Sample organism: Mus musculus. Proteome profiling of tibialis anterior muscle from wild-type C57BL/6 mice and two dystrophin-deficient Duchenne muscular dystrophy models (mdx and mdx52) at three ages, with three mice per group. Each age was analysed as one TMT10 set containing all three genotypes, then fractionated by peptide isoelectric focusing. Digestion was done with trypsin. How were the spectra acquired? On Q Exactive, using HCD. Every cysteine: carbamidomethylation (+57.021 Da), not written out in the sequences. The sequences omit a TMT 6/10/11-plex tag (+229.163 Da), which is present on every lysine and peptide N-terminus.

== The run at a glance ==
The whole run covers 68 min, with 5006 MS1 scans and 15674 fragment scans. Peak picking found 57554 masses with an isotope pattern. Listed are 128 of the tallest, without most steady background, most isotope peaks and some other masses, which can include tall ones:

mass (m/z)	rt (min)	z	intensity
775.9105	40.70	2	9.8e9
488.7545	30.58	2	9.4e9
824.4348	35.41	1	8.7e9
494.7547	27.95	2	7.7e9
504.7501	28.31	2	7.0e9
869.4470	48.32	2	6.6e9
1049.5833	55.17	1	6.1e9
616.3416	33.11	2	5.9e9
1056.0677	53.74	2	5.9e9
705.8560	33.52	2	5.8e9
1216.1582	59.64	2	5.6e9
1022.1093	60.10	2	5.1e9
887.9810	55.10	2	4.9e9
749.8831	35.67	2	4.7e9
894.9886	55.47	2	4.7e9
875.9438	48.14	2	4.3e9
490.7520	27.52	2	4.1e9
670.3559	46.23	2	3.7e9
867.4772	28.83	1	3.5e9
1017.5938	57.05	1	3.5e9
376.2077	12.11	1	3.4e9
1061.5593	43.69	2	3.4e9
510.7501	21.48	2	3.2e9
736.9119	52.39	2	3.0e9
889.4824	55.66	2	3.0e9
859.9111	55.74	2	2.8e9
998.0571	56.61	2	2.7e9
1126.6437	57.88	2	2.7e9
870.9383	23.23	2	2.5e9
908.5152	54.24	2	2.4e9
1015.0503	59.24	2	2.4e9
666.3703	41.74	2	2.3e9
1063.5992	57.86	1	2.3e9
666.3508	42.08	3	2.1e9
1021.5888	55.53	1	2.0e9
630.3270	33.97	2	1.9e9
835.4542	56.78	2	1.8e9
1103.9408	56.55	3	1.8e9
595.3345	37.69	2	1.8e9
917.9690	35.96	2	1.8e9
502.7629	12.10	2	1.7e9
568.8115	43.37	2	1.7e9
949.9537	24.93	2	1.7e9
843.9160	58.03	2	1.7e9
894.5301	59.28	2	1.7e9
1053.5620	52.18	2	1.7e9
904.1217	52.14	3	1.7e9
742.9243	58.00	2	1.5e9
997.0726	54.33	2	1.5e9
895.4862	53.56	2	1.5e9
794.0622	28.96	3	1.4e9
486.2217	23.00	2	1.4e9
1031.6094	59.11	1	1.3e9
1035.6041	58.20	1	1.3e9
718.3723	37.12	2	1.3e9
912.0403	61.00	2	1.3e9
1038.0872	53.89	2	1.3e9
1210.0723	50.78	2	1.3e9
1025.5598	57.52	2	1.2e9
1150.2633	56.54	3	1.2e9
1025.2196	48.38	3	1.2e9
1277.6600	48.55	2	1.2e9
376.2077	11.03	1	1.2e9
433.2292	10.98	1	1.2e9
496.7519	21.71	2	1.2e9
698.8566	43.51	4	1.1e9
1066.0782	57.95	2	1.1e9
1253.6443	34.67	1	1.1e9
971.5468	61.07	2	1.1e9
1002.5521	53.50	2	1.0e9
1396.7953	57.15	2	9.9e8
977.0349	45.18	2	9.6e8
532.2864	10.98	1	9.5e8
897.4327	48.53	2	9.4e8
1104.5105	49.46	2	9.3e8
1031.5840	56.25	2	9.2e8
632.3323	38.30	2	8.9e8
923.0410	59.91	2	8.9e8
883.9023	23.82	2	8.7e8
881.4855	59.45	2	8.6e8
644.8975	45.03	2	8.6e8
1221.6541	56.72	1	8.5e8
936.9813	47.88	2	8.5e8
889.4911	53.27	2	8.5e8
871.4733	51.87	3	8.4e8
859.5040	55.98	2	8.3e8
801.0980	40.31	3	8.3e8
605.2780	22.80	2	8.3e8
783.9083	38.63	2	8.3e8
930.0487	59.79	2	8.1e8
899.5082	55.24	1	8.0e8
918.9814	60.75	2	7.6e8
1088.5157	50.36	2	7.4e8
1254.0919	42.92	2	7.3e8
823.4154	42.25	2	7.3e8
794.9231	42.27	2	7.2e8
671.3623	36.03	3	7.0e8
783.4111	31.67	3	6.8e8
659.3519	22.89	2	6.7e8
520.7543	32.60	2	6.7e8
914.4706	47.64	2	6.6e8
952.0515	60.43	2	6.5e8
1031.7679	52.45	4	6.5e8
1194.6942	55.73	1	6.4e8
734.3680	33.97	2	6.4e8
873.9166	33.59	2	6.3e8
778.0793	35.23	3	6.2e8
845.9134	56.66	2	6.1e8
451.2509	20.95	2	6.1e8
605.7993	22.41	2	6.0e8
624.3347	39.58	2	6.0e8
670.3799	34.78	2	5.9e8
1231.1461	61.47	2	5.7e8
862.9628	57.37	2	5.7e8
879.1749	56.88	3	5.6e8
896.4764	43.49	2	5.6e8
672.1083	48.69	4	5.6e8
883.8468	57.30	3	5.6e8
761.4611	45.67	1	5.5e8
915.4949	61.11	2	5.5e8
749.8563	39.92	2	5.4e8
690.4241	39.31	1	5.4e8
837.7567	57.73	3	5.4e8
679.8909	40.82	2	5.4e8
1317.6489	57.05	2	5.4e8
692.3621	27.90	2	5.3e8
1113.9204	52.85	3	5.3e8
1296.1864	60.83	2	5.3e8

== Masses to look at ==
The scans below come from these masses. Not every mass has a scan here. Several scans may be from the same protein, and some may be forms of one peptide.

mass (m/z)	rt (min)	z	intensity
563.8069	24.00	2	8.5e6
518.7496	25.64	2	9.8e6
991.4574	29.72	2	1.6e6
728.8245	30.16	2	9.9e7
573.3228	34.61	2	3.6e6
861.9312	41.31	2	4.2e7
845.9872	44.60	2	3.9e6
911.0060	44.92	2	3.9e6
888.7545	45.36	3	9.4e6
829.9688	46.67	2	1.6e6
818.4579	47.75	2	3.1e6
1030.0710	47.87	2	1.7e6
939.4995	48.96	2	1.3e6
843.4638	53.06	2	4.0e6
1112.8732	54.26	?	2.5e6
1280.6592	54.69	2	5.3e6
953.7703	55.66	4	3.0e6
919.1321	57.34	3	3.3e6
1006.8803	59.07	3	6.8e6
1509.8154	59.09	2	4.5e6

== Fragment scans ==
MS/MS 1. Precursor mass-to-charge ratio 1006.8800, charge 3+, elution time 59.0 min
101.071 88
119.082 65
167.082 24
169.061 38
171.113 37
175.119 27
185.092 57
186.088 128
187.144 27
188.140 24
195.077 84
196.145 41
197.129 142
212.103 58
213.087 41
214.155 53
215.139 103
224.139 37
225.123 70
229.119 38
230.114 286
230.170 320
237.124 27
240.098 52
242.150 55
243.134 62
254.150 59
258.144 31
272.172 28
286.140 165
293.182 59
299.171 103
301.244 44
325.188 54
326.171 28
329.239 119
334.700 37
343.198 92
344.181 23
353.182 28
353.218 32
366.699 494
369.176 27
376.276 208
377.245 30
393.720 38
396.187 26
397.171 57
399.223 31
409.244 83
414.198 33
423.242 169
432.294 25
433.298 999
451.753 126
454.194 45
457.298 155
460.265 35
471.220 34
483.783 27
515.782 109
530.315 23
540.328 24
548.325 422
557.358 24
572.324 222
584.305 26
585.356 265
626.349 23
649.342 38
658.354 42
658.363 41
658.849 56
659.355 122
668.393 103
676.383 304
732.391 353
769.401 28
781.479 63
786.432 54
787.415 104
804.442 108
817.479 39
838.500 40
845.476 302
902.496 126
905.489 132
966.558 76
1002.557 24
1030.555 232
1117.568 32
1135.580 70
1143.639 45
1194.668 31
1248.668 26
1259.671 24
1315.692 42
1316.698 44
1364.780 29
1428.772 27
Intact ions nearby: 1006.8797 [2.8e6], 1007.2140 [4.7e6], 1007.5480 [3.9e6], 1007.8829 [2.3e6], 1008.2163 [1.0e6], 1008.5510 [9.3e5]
Potential peptides: {"VQQM[Oxidation]IGQIDGLITQLETTQQDGK": "99%"}
Source protein: Mitochondrial proton/calcium exchanger protein (Letm1, Q9Z2I0)
Assigned peaks: 101.071 (imm. Q), 171.113 (internal-IG), 186.088 (internal-GQ), 187.144 (internal-IT-CO), 197.129 (internal-IT-H2O), 212.103 (internal-TQ-H2O), 214.155 (internal-QI-CO), 215.139 (internal-IT), 225.123 (internal-LE-H2O), 229.119 (internal-ID), 230.114 (internal-TQ), 230.170 (intact tag), 242.150 (internal-QI), 243.134 (internal-LE), 286.140 (internal-IDG), 299.171 (internal-IGQ), 301.244 (a1), 325.188 (internal-ITQ-H2O), 326.171 (internal-LET-H2O), 329.239 (b1), 343.198 (internal-ITQ), 344.181 (internal-LET), 376.276 (y1), 393.720 (y5-H2O++), 399.223 (internal-IDGL), 414.198 (internal-GQID), 433.298 (y2), 457.298 (b2), 530.315 (y3-H2O), 548.325 (y3), 557.358 (a3), 585.356 (b3), 659.355 (y4-NH3), 668.393 (b4-CH4SO), 676.383 (y4), 732.391 (b4), 781.479 (b5-CH4SO), 786.432 (y5-H2O), 787.415 (y5-NH3), 804.442 (y5), 817.479 (a5), 838.500 (b6-CH4SO), 845.476 (b5), 902.496 (b6), 905.489 (y6), 966.558 (b7-CH4SO), 1002.557 (a7), 1030.555 (b7), 1117.568 (y8-H2O), 1135.580 (y8), 1143.639 (b8), 1194.668 (b9-CH4SO), 1248.668 (y9), 1315.692 (b10), 1316.698 (b10 isotope), 1364.780 (b11-CH4SO), 1428.772 (b11)

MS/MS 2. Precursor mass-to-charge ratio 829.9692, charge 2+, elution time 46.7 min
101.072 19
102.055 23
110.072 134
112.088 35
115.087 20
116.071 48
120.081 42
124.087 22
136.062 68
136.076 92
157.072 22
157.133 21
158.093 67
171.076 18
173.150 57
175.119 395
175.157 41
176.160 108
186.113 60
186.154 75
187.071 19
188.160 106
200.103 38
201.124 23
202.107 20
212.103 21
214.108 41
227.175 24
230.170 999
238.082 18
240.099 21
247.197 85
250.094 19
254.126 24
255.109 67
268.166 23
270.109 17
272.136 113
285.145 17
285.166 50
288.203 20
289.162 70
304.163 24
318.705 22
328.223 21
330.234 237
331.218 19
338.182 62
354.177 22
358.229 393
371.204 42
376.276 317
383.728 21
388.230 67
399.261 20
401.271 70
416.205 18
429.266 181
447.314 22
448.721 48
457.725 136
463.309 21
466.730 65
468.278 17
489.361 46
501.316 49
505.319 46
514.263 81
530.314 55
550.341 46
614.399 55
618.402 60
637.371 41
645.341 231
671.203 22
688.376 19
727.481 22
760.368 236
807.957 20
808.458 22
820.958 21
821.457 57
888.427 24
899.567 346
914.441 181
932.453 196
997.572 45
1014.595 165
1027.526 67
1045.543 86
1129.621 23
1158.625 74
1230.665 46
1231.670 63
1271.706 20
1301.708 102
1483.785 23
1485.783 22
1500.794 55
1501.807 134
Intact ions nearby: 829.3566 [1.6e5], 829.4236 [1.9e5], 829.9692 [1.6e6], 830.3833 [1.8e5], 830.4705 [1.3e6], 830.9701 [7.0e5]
Potential peptides: {"QATDDATLLIVNR": "99%"}
Source protein: E3 ubiquitin-protein ligase BRE1B (Rnf40, Q3U319)
Assigned peaks: 101.072 (imm. Q), 112.088 (imm. R-NH3), 158.093 (y1-NH3), 175.119 (y1), 187.071 (internal-DA), 227.175 (internal-LL), 230.170 (intact tag), 272.136 (y2-NH3), 289.162 (y2), 328.223 (internal-TLL), 330.234 (a1), 358.229 (b1), 371.204 (y3-NH3), 388.230 (y3), 399.261 (internal-ATLL), 401.271 (a2), 429.266 (b2), 501.316 (y4), 530.314 (b3), 614.399 (y5), 645.341 (b4), 727.481 (y6), 760.368 (b5), 820.958 (precursor-H2O++), 821.457 (precursor-NH3++), 899.567 (y8), 914.441 (b7-H2O), 932.453 (b7), 997.572 (y9-NH3), 1014.595 (y9), 1027.526 (b8-H2O), 1045.543 (b8), 1129.621 (y10), 1158.625 (b9), 1230.665 (y11), 1231.670 (y11 isotope), 1271.706 (b10), 1301.708 (y12)

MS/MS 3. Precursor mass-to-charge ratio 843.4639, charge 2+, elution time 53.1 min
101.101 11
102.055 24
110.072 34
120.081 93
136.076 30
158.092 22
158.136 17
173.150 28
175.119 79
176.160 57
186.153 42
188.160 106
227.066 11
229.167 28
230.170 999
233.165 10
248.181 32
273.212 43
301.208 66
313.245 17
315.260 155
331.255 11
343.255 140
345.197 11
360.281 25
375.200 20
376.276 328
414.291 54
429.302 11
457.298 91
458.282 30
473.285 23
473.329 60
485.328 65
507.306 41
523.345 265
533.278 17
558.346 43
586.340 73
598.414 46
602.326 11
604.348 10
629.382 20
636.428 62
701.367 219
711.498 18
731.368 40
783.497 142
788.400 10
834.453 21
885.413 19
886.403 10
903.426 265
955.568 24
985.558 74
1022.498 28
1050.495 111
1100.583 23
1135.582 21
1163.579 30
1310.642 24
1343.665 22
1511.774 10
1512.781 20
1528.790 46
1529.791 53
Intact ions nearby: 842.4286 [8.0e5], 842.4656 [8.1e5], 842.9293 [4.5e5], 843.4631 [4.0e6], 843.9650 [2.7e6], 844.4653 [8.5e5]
Potential peptides: {"LNEDSDFIFK": "99%"}
Source protein: Myocyte-specific enhancer factor 2A (Mef2a, Q60929)
Assigned peaks: 102.055 (imm. E), 120.081 (imm. F), 230.170 (intact tag), 315.260 (a1), 343.255 (b1), 376.276 (y1), 429.302 (a2), 457.298 (b2), 523.345 (y2), 558.346 (a3), 586.340 (b3), 636.428 (y3), 701.367 (b4), 783.497 (y4), 788.400 (b5), 834.453 (precursor-H2O++), 885.413 (b6-H2O), 886.403 (b6-NH3), 903.426 (b6), 985.558 (y6), 1022.498 (a7), 1050.495 (b7), 1100.583 (y7), 1135.582 (a8), 1163.579 (b8), 1310.642 (b9), 1343.665 (y9)

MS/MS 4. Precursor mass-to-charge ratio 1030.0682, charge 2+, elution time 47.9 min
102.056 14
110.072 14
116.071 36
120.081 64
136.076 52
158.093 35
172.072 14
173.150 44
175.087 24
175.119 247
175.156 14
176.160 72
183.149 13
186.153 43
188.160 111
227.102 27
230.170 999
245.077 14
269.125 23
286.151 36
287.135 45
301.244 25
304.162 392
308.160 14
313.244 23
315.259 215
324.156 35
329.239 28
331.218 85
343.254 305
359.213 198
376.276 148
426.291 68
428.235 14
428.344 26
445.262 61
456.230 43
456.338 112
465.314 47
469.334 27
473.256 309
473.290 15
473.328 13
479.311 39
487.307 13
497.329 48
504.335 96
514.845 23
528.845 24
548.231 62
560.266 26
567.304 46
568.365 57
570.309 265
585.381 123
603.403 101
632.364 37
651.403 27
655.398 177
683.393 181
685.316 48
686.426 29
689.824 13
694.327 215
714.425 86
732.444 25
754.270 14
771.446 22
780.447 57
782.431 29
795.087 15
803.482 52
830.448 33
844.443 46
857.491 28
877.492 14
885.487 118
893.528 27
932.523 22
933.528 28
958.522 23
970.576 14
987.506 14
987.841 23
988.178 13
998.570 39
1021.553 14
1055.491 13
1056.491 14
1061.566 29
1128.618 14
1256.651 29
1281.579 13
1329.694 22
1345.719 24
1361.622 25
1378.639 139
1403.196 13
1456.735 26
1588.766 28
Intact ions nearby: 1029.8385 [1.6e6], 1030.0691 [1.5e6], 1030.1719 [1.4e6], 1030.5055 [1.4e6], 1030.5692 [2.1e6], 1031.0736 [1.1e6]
Potential peptides: {"LLEEGNIEEAEVQK": "99%"}
Source protein: Oxysterol-binding protein-related protein 3 (Osbpl3, Q9DBS9)
Assigned peaks: 102.056 (imm. E), 230.170 (intact tag), 315.259 (a1), 343.254 (b1), 376.276 (y1), 428.344 (a2), 456.338 (b2), 487.307 (y2-NH3), 504.335 (y2), 585.381 (b3), 603.403 (y3), 686.426 (a4), 714.425 (b4), 732.444 (y4), 771.446 (b5), 803.482 (y5), 857.491 (a6), 885.487 (b6), 932.523 (y6), 970.576 (a7), 998.570 (b7), 1021.553 (precursor-NH3++), 1061.566 (y7), 1256.651 (b9), 1345.719 (y10), 1456.735 (b11)

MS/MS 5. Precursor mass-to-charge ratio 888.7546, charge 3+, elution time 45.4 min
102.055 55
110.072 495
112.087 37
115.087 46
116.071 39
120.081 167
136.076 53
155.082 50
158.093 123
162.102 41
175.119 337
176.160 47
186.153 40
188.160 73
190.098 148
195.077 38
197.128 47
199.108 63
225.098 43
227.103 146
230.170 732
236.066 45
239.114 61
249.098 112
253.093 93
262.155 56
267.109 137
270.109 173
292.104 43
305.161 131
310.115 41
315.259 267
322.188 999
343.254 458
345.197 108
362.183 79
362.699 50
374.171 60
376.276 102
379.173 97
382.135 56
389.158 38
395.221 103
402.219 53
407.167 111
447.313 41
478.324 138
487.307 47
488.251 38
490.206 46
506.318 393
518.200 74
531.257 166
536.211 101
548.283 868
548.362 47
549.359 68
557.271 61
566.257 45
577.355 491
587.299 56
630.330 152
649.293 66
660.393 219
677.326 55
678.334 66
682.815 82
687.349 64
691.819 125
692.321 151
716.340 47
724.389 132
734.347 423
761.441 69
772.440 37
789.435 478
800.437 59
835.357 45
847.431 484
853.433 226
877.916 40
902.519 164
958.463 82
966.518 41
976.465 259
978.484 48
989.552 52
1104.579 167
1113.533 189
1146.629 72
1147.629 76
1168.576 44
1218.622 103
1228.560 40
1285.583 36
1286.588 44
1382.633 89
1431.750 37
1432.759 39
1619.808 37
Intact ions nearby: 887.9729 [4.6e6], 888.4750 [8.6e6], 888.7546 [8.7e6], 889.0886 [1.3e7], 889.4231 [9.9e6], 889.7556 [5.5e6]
Potential peptides: {"IYAM[Oxidation]EISDNPGDHELGEPEFR": "99%"}
Source protein: Adipocyte enhancer-binding protein 1 (Aebp1, Q640N1)
Assigned peaks: 102.055 (imm. E), 110.072 (imm. H), 112.087 (imm. R-NH3), 120.081 (imm. F), 136.076 (imm. Y), 155.082 (internal-PG), 158.093 (y1-NH3), 175.119 (y1), 199.108 (internal-EP-CO), 225.098 (internal-DH-CO), 227.103 (internal-EP), 230.170 (intact tag), 239.114 (internal-HE-CO), 249.098 (internal-HE-H2O), 253.093 (internal-DH), 267.109 (internal-HE), 270.109 (internal-PGD), 305.161 (y2-NH3), 310.115 (internal-GDH), 315.259 (a1), 322.188 (y2), 343.254 (b1), 374.171 (internal-PEF), 382.135 (internal-DHE), 407.167 (internal-PGDH), 478.324 (a2), 506.318 (b2), 531.257 (y4-NH3), 536.211 (internal-PGDHE), 548.283 (y4), 549.359 (a3), 557.271 (y9++), 577.355 (b3), 649.293 (internal-PGDHEL), 660.393 (b4-CH4SO), 677.326 (y5), 682.815 (y12-H2O++), 691.819 (y12++), 692.321 (y12++ isotope), 716.340 (y6-H2O), 724.389 (b4), 734.347 (y6), 789.435 (b5-CH4SO), 847.431 (y7), 853.433 (b5), 902.519 (b6-CH4SO), 958.463 (y8-H2O), 966.518 (b6), 976.465 (y8), 989.552 (b7-CH4SO), 1104.579 (b8-CH4SO), 1113.533 (y9), 1168.576 (b8), 1218.622 (b9-CH4SO), 1228.560 (y10), 1285.583 (y11), 1286.588 (y11 isotope), 1382.633 (y12)

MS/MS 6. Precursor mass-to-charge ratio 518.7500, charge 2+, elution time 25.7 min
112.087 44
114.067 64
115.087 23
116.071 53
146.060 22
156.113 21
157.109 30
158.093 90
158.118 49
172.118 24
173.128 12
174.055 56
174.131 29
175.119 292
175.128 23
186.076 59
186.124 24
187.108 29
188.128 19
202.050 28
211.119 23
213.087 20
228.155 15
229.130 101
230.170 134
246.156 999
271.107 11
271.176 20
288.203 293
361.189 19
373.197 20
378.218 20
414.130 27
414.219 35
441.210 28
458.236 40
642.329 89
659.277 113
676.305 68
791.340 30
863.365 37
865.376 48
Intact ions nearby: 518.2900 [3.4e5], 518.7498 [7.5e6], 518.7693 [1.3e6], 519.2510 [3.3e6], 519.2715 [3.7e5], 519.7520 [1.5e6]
Potential peptides: {"DVPPDAR, carrying a calcium ion in place of two protons (+37.947 Da) at an undetermined site": "90%"}
Source protein: Trophoblast glycoprotein-like (Tpbgl, Q8C013)
Assigned peaks: 112.087 (imm. R-NH3), 157.109 (y1-H2O), 158.093 (y1-NH3), 175.119 (y1), 213.087 (internal-PD), 229.130 (y2-NH3), 230.170 (intact tag), 246.156 (y2), 361.189 (y3), 441.210 (y4-NH3), 458.236 (y4), 676.305 (b4), 791.340 (b5)

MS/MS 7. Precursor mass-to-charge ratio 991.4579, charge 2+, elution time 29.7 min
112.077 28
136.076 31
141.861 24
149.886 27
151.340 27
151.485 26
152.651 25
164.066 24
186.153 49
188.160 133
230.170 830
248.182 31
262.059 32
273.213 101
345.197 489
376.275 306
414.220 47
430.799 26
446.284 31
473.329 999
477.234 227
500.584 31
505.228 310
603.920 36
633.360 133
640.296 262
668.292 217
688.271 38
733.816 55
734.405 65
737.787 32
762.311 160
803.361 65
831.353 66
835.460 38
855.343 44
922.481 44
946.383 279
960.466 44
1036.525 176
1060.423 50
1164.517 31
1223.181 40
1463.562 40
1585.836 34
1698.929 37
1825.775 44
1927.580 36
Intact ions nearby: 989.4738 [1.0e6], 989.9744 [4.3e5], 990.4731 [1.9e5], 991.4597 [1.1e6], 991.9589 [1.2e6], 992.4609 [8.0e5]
Potential peptides: {"DCYYDNSTTCPK": "99%"}
Source protein: Differentially expressed in FDCP 8 (Def8, Q99J78)
Assigned peaks: 136.076 (imm. Y), 230.170 (intact tag), 345.197 (b1), 376.275 (y1), 473.329 (y2), 477.234 (a2), 505.228 (b2), 633.360 (y3), 640.296 (a3), 668.292 (b3), 734.405 (y4), 803.361 (a4), 831.353 (b4), 835.460 (y5), 922.481 (y6), 946.383 (b5), 1036.525 (y7), 1060.423 (b6)

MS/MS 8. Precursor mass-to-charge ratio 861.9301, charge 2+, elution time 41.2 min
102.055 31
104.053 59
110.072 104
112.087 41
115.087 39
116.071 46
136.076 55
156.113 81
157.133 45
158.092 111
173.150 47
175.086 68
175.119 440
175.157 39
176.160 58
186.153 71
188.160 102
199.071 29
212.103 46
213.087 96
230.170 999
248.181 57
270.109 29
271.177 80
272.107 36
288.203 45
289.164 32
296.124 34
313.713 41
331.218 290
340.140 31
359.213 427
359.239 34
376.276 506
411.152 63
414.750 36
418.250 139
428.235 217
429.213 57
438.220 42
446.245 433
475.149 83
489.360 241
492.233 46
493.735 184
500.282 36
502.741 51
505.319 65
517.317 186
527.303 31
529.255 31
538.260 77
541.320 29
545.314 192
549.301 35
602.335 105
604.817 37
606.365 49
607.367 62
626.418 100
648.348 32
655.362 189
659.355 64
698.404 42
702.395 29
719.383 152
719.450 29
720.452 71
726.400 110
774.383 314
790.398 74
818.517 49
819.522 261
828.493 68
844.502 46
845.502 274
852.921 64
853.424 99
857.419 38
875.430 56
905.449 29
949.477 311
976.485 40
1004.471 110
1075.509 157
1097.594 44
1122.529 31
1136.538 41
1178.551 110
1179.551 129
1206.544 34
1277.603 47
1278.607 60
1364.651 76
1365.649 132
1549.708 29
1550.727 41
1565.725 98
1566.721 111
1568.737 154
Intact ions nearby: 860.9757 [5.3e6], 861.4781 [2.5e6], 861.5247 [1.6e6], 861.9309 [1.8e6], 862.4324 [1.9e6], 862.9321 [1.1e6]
Potential peptides: {"ESVGGDTEAMASALR": "99%"}
Source protein: Mannose-6-phosphate isomerase (Mpi, Q924M7)
Assigned peaks: 102.055 (imm. E), 104.053 (imm. M), 112.087 (imm. R-NH3), 158.092 (y1-NH3), 175.119 (y1), 230.170 (intact tag), 271.177 (y2-NH3), 288.203 (y2), 331.218 (a1), 359.213 (b1), 359.239 (y3), 418.250 (a2), 428.235 (b2-H2O), 446.245 (b2), 500.282 (y5-NH3), 527.303 (b3-H2O), 545.314 (b3), 602.335 (b4), 648.348 (y6), 659.355 (b5), 719.383 (y7), 774.383 (b6), 852.921 (precursor-H2O++), 853.424 (precursor-NH3++), 857.419 (b7-H2O), 875.430 (b7), 949.477 (y9), 976.485 (a8), 1004.471 (b8), 1075.509 (b9), 1178.551 (y12), 1179.551 (y12 isotope), 1206.544 (b10), 1364.651 (y14)

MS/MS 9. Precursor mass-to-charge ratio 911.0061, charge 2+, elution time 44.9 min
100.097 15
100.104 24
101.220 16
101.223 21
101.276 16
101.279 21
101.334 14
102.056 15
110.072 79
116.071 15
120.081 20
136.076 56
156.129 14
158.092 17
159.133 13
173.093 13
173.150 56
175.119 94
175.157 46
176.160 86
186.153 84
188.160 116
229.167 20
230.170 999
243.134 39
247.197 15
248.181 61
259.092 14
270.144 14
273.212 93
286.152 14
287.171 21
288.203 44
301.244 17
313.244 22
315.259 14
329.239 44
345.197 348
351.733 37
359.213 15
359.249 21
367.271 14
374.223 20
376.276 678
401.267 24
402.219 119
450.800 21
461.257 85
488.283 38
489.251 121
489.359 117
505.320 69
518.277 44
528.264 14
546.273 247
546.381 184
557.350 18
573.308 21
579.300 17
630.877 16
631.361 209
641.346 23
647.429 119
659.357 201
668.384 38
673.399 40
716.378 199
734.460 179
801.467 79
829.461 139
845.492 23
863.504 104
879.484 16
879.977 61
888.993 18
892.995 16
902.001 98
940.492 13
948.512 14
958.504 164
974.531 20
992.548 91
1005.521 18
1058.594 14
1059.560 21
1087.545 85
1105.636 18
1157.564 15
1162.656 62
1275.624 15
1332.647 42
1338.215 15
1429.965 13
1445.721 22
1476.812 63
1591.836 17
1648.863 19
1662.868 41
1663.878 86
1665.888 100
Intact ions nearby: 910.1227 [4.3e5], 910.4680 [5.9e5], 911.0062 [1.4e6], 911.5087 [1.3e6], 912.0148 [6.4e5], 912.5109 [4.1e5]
Potential peptides: {"DGSGLGLEESTGLK": "99%"}
Source protein: ATPase family gene 2 protein homolog A (Afg2a, Q3UMC0)
Assigned peaks: 102.056 (imm. E), 230.170 (intact tag), 243.134 (internal-LE), 259.092 (internal-EE), 345.197 (b1), 359.249 (y1-NH3), 374.223 (a2), 376.276 (y1), 402.219 (b2), 461.257 (a3), 489.251 (b3), 489.359 (y2), 518.277 (a4), 528.264 (b4-H2O), 546.273 (b4), 546.381 (y3), 631.361 (a5), 641.346 (b5-H2O), 647.429 (y4), 659.357 (b5), 716.378 (b6), 734.460 (y5), 801.467 (a7), 829.461 (b7), 845.492 (y6-H2O), 863.504 (y6), 902.001 (precursor-H2O++), 940.492 (b8-H2O), 958.504 (b8), 974.531 (y7-H2O), 992.548 (y7), 1087.545 (b9), 1105.636 (y8), 1162.656 (y9), 1275.624 (b11), 1332.647 (b12), 1445.721 (b13), 1476.812 (y13)

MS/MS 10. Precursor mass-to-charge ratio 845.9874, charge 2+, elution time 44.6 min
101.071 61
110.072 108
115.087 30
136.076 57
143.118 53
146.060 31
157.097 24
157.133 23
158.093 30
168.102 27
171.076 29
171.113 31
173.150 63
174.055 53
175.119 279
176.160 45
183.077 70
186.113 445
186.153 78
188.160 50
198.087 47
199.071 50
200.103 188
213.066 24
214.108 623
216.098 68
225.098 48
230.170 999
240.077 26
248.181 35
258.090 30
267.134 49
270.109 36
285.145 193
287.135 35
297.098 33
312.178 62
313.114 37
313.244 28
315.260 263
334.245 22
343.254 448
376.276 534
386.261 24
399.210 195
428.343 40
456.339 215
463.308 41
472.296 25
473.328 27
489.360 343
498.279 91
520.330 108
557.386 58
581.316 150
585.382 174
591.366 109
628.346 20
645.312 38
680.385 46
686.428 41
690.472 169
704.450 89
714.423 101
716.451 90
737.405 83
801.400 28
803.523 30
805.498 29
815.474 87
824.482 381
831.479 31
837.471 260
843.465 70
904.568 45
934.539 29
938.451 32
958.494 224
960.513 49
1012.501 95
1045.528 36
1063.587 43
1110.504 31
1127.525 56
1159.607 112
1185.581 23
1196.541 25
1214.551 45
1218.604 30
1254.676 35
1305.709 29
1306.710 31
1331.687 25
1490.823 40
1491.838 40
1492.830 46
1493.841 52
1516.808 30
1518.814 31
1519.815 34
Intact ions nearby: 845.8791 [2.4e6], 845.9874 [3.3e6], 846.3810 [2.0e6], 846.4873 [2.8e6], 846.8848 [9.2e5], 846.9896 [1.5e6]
Potential peptides: {"LLEEEDSRLK via the M+1 peak": "90%"}
Source protein: Coiled-coil domain-containing protein 124 (Ccdc124, Q9D8X2)
Assigned peaks: 230.170 (intact tag), 315.260 (a1), 343.254 (b1), 376.276 (y1), 428.343 (a2), 456.339 (b2), 489.360 (y2), 557.386 (a3), 585.382 (b3), 686.428 (a4), 714.423 (b4), 815.474 (a5), 843.465 (b5), 958.494 (b6), 1045.528 (b7)

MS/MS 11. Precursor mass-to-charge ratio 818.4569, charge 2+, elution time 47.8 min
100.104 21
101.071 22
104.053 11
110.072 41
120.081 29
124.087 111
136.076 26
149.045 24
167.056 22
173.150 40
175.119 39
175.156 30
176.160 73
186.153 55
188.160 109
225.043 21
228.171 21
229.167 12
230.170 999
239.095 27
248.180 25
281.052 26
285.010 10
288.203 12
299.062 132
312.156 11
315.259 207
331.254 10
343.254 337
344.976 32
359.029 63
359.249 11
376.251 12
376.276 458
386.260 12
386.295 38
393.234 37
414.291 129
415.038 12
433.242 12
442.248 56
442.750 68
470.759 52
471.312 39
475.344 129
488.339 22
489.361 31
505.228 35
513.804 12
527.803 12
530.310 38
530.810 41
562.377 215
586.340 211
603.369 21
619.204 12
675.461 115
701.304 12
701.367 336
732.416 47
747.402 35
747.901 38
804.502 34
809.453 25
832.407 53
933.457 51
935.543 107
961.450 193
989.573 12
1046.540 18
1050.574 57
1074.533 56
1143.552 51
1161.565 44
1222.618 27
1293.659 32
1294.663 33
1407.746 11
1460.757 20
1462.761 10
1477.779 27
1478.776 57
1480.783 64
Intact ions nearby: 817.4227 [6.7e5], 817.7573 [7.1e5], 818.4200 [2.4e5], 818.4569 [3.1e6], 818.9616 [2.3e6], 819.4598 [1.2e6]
Potential peptides: {"LAGDDMEISVK": "99%"}
Source protein: Calpain-1 catalytic subunit (Capn1, O35350)
Assigned peaks: 104.053 (imm. M), 230.170 (intact tag), 315.259 (a1), 343.254 (b1), 359.249 (y1-NH3), 376.276 (y1), 386.295 (a2), 414.291 (b2), 471.312 (b3), 475.344 (y2), 562.377 (y3), 586.340 (b4), 675.461 (y4), 701.367 (b5), 804.502 (y5), 809.453 (precursor-H2O++), 832.407 (b6), 933.457 (a7), 935.543 (y6), 961.450 (b7), 1046.540 (a8), 1050.574 (y7), 1074.533 (b8), 1143.552 (b9-H2O), 1161.565 (b9), 1222.618 (y9), 1293.659 (y10), 1294.663 (y10 isotope)

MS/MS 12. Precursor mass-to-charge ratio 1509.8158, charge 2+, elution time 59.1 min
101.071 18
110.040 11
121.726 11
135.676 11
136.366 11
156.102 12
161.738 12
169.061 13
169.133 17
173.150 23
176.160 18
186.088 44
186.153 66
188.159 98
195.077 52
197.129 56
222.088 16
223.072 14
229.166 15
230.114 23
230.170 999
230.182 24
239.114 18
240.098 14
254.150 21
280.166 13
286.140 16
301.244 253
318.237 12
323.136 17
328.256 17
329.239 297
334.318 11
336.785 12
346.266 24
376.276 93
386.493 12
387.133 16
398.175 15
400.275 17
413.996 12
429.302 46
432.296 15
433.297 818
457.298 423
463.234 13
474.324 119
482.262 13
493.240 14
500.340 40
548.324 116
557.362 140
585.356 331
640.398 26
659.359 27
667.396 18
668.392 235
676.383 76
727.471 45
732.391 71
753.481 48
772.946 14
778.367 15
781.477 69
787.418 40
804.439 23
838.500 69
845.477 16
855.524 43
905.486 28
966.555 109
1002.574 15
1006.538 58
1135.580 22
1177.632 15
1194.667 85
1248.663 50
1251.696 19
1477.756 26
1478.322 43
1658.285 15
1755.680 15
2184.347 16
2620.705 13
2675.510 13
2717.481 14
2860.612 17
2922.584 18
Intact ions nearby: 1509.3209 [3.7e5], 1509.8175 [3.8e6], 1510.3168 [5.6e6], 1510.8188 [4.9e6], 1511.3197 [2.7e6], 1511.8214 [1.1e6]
The same neutral mass as scan 1, in a different charge state and at about the same time. The peaks in common include that scan's y1, y2, y3, y4, y5, y6, y8 and y9.
Potential peptides: {"VQQM[Oxidation]IGQIDGLITQLETTQQDGK": "99%"}
Source protein: Mitochondrial proton/calcium exchanger protein (Letm1, Q9Z2I0)
Assigned peaks: 101.071 (imm. Q), 186.088 (internal-GQ), 230.114 (internal-TQ), 230.170 (intact tag), 286.140 (internal-IDG), 301.244 (a1), 329.239 (b1), 376.276 (y1), 429.302 (a2), 433.297 (y2), 457.298 (b2), 548.324 (y3), 557.362 (a3), 585.356 (b3), 659.359 (y4-NH3), 668.392 (b4-CH4SO), 676.383 (y4), 732.391 (b4), 781.477 (b5-CH4SO), 787.418 (y5-NH3), 804.439 (y5), 838.500 (b6-CH4SO), 845.477 (b5), 905.486 (y6), 966.555 (b7-CH4SO), 1006.538 (y7), 1135.580 (y8), 1194.667 (b9-CH4SO), 1248.663 (y9), 1251.696 (b10-CH4SO), 1477.756 (y11)

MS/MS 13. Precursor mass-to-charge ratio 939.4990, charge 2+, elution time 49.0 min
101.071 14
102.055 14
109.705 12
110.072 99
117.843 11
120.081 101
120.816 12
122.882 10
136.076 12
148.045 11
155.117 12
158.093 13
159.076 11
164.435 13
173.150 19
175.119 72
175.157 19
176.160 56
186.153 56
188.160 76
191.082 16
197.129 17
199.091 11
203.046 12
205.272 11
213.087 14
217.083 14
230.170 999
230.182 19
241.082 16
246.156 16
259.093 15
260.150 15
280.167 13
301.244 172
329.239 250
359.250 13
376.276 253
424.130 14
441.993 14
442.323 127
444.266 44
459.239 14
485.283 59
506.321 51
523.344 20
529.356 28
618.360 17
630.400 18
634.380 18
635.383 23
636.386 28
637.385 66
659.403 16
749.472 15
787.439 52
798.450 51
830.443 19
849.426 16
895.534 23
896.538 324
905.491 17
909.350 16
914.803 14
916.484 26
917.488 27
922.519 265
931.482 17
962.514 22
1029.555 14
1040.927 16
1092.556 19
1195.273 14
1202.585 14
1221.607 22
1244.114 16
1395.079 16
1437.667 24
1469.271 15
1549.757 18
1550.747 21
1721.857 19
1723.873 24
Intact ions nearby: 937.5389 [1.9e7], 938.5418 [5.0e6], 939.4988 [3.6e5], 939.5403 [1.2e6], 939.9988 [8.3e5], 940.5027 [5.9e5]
Potential peptides: {"VLSEEEID[Dehydrated]DNFK": "45%", "VLSEEEIDD[Dehydrated]NFK": "45%"}
Source protein: Calpain-1 catalytic subunit (Capn1, O35350)
Assigned peaks for the first candidate: 102.055 (imm. E), 120.081 (imm. F), 230.170 (intact tag), 301.244 (a1), 329.239 (b1), 359.250 (y1-NH3), 376.276 (y1), 442.323 (b2), 506.321 (y2-NH3), 523.344 (y2), 529.356 (b3), 637.385 (y3), 787.439 (b5), 849.426 (y5), 916.484 (b6), 917.488 (b6 isotope), 962.514 (y6), 1202.585 (y8-H2O), 1549.757 (y11), 1550.747 (y11 isotope)

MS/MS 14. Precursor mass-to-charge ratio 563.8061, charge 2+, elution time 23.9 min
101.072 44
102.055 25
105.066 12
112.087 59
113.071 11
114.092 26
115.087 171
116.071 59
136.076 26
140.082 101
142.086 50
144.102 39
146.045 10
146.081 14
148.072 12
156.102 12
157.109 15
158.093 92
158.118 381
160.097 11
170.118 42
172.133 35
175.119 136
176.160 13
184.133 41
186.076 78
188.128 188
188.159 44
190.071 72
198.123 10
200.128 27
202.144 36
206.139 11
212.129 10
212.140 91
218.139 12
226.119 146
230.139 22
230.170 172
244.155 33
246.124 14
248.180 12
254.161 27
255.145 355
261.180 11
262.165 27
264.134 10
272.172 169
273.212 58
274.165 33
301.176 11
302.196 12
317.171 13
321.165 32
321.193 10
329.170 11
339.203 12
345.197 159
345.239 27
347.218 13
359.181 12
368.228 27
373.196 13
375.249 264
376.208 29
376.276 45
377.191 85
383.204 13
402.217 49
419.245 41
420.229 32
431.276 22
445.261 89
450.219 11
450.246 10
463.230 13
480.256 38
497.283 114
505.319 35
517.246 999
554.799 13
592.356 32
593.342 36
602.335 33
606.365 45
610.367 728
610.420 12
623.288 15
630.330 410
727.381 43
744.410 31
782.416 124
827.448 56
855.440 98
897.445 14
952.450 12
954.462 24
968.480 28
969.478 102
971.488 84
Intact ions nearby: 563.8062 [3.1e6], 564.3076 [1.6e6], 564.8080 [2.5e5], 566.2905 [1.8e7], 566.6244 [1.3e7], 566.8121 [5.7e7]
Potential peptides: {"DGDLPQPR": "99%"}
Source protein: Trophoblast glycoprotein-like (Tpbgl, Q8C013)
Assigned peaks: 101.072 (imm. Q), 112.087 (imm. R-NH3), 157.109 (y1-H2O), 158.093 (y1-NH3), 175.119 (y1), 198.123 (internal-PQ-CO), 226.119 (internal-PQ), 230.170 (intact tag), 254.161 (y2-H2O), 255.145 (y2-NH3), 272.172 (y2), 339.203 (internal-LPQ), 345.197 (b1), 383.204 (y3-NH3), 402.217 (b2), 480.256 (y4-NH3), 497.283 (y4), 517.246 (b3), 554.799 (precursor-H2O++), 593.342 (y5-NH3), 602.335 (a4), 610.367 (y5), 630.330 (b4), 727.381 (b5), 782.416 (y7), 827.448 (a6), 855.440 (b6)

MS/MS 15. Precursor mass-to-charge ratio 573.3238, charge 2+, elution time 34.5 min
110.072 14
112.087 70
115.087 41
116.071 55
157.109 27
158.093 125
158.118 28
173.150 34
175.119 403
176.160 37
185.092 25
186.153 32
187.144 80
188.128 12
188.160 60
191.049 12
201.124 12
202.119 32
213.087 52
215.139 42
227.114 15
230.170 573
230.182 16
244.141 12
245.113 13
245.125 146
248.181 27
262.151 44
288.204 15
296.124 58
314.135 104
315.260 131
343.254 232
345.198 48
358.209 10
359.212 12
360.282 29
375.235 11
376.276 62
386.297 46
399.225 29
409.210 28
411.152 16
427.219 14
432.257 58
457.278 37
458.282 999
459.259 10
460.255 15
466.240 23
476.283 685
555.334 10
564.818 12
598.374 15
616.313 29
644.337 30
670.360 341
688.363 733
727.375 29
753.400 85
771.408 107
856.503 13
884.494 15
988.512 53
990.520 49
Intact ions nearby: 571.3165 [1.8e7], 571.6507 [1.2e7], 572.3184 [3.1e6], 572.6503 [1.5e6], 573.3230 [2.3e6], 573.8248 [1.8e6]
Potential peptides: {"LDPDTISR": "99%"}
Source protein: Prolyl 4-hydroxylase subunit alpha-2 (P4ha2, Q60716)
Assigned peaks: 112.087 (imm. R-NH3), 157.109 (y1-H2O), 158.093 (y1-NH3), 175.119 (y1), 185.092 (internal-DP-CO), 187.144 (internal-TI-CO), 201.124 (internal-IS), 213.087 (internal-DP), 215.139 (internal-TI), 230.170 (intact tag), 244.141 (y2-H2O), 245.125 (y2-NH3), 262.151 (y2), 296.124 (internal-PDT-H2O), 314.135 (internal-PDT), 315.260 (a1), 343.254 (b1), 358.209 (y3-NH3), 375.235 (y3), 427.219 (internal-PDTI), 458.282 (b2), 459.259 (y4-NH3), 476.283 (y4), 555.334 (b3), 670.360 (b4), 688.363 (y6), 753.400 (b5-H2O), 771.408 (b5), 856.503 (a6), 884.494 (b6)

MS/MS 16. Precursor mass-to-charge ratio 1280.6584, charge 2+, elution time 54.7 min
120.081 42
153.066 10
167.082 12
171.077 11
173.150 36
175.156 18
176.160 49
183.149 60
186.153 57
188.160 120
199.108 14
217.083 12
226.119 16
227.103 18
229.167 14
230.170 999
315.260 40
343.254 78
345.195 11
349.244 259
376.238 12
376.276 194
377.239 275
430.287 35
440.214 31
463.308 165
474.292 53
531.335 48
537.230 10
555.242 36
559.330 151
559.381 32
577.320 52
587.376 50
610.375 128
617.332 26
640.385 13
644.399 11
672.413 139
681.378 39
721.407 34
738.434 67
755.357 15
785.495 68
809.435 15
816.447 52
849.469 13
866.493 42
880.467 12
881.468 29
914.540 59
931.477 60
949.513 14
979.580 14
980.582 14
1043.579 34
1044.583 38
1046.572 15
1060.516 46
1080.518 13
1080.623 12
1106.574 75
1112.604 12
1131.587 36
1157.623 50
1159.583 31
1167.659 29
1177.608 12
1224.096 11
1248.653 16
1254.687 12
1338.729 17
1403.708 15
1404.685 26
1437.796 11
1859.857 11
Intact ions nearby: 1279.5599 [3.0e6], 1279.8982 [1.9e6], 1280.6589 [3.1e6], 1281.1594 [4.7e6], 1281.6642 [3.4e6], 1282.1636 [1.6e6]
Potential peptides: {"FPLGGDDEVM[Oxidation]SSTLQQFSK": "99%"}
Source protein: DCC-interacting protein 13-alpha (Appl1, Q8K3H0)
Assigned peaks: 120.081 (imm. F), 230.170 (intact tag), 349.244 (a1), 376.276 (y1), 377.239 (b1), 440.214 (internal-PLGGD), 463.308 (y2), 474.292 (b2), 555.242 (internal-PLGGDD), 559.381 (a3), 587.376 (b3), 610.375 (y3), 644.399 (b4), 721.407 (y4-NH3), 738.434 (y4), 816.447 (b6), 849.469 (y5-NH3), 866.493 (y5), 931.477 (b7), 979.580 (y6), 980.582 (y6 isotope), 1060.516 (b8), 1080.623 (y7), 1131.587 (a9), 1159.583 (b9), 1167.659 (y8), 1248.653 (precursor-CH4SO++), 1254.687 (y9)

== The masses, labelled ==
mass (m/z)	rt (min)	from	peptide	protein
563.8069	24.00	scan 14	DGDLPQPR	Tpbgl
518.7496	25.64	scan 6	DVPPDAR + a calcium ion in place of two protons (+37.947 Da) (site open)	Tpbgl
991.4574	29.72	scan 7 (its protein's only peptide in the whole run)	DCYYDNSTTCPK	Def8 (rests on one peptide)
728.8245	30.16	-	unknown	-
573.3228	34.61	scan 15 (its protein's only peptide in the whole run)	LDPDTISR	P4ha2 (rests on one peptide)
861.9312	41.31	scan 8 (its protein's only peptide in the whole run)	ESVGGDTEAMASALR	Mpi (rests on one peptide)
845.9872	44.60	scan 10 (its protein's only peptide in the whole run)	LLEEEDSRLK via the M+1 peak	Ccdc124 (rests on one peptide)
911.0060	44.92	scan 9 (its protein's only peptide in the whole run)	DGSGLGLEESTGLK	Afg2a (rests on one peptide)
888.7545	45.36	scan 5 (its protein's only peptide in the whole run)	IYAM[Oxidation]EISDNPGDHELGEPEFR	Aebp1 (rests on one peptide)
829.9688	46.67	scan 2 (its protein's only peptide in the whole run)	QATDDATLLIVNR	Rnf40 (rests on one peptide)
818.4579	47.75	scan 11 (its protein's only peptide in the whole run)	LAGDDMEISVK	Capn1 (rests on one peptide)
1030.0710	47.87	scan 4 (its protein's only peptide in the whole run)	LLEEGNIEEAEVQK	Osbpl3 (rests on one peptide)
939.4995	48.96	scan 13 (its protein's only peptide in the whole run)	VLSEEEID[Dehydrated]DNFK (site uncertain)	Capn1 (rests on one peptide)
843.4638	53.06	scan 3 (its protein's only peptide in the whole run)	LNEDSDFIFK	Mef2a (rests on one peptide)
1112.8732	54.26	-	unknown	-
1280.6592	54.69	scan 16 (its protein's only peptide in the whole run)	FPLGGDDEVM[Oxidation]SSTLQQFSK	Appl1 (rests on one peptide)
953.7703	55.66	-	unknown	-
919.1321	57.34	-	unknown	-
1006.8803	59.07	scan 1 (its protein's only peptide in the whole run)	VQQM[Oxidation]IGQIDGLITQLETTQQDGK	Letm1 (rests on one peptide)
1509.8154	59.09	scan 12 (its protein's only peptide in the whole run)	VQQM[Oxidation]IGQIDGLITQLETTQQDGK	Letm1 (rests on one peptide)

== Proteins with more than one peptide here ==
- Scans 6 and 14: 2 peptides of Trophoblast glycoprotein-like (Tpbgl, Q8C013). These scans cover residues 59-65 and 223-230 of its 384 residues.
- Scans 11 and 13: 2 peptides of Calpain-1 catalytic subunit (Capn1, O35350). These scans cover residues 536-547 and 553-563 of its 713 residues.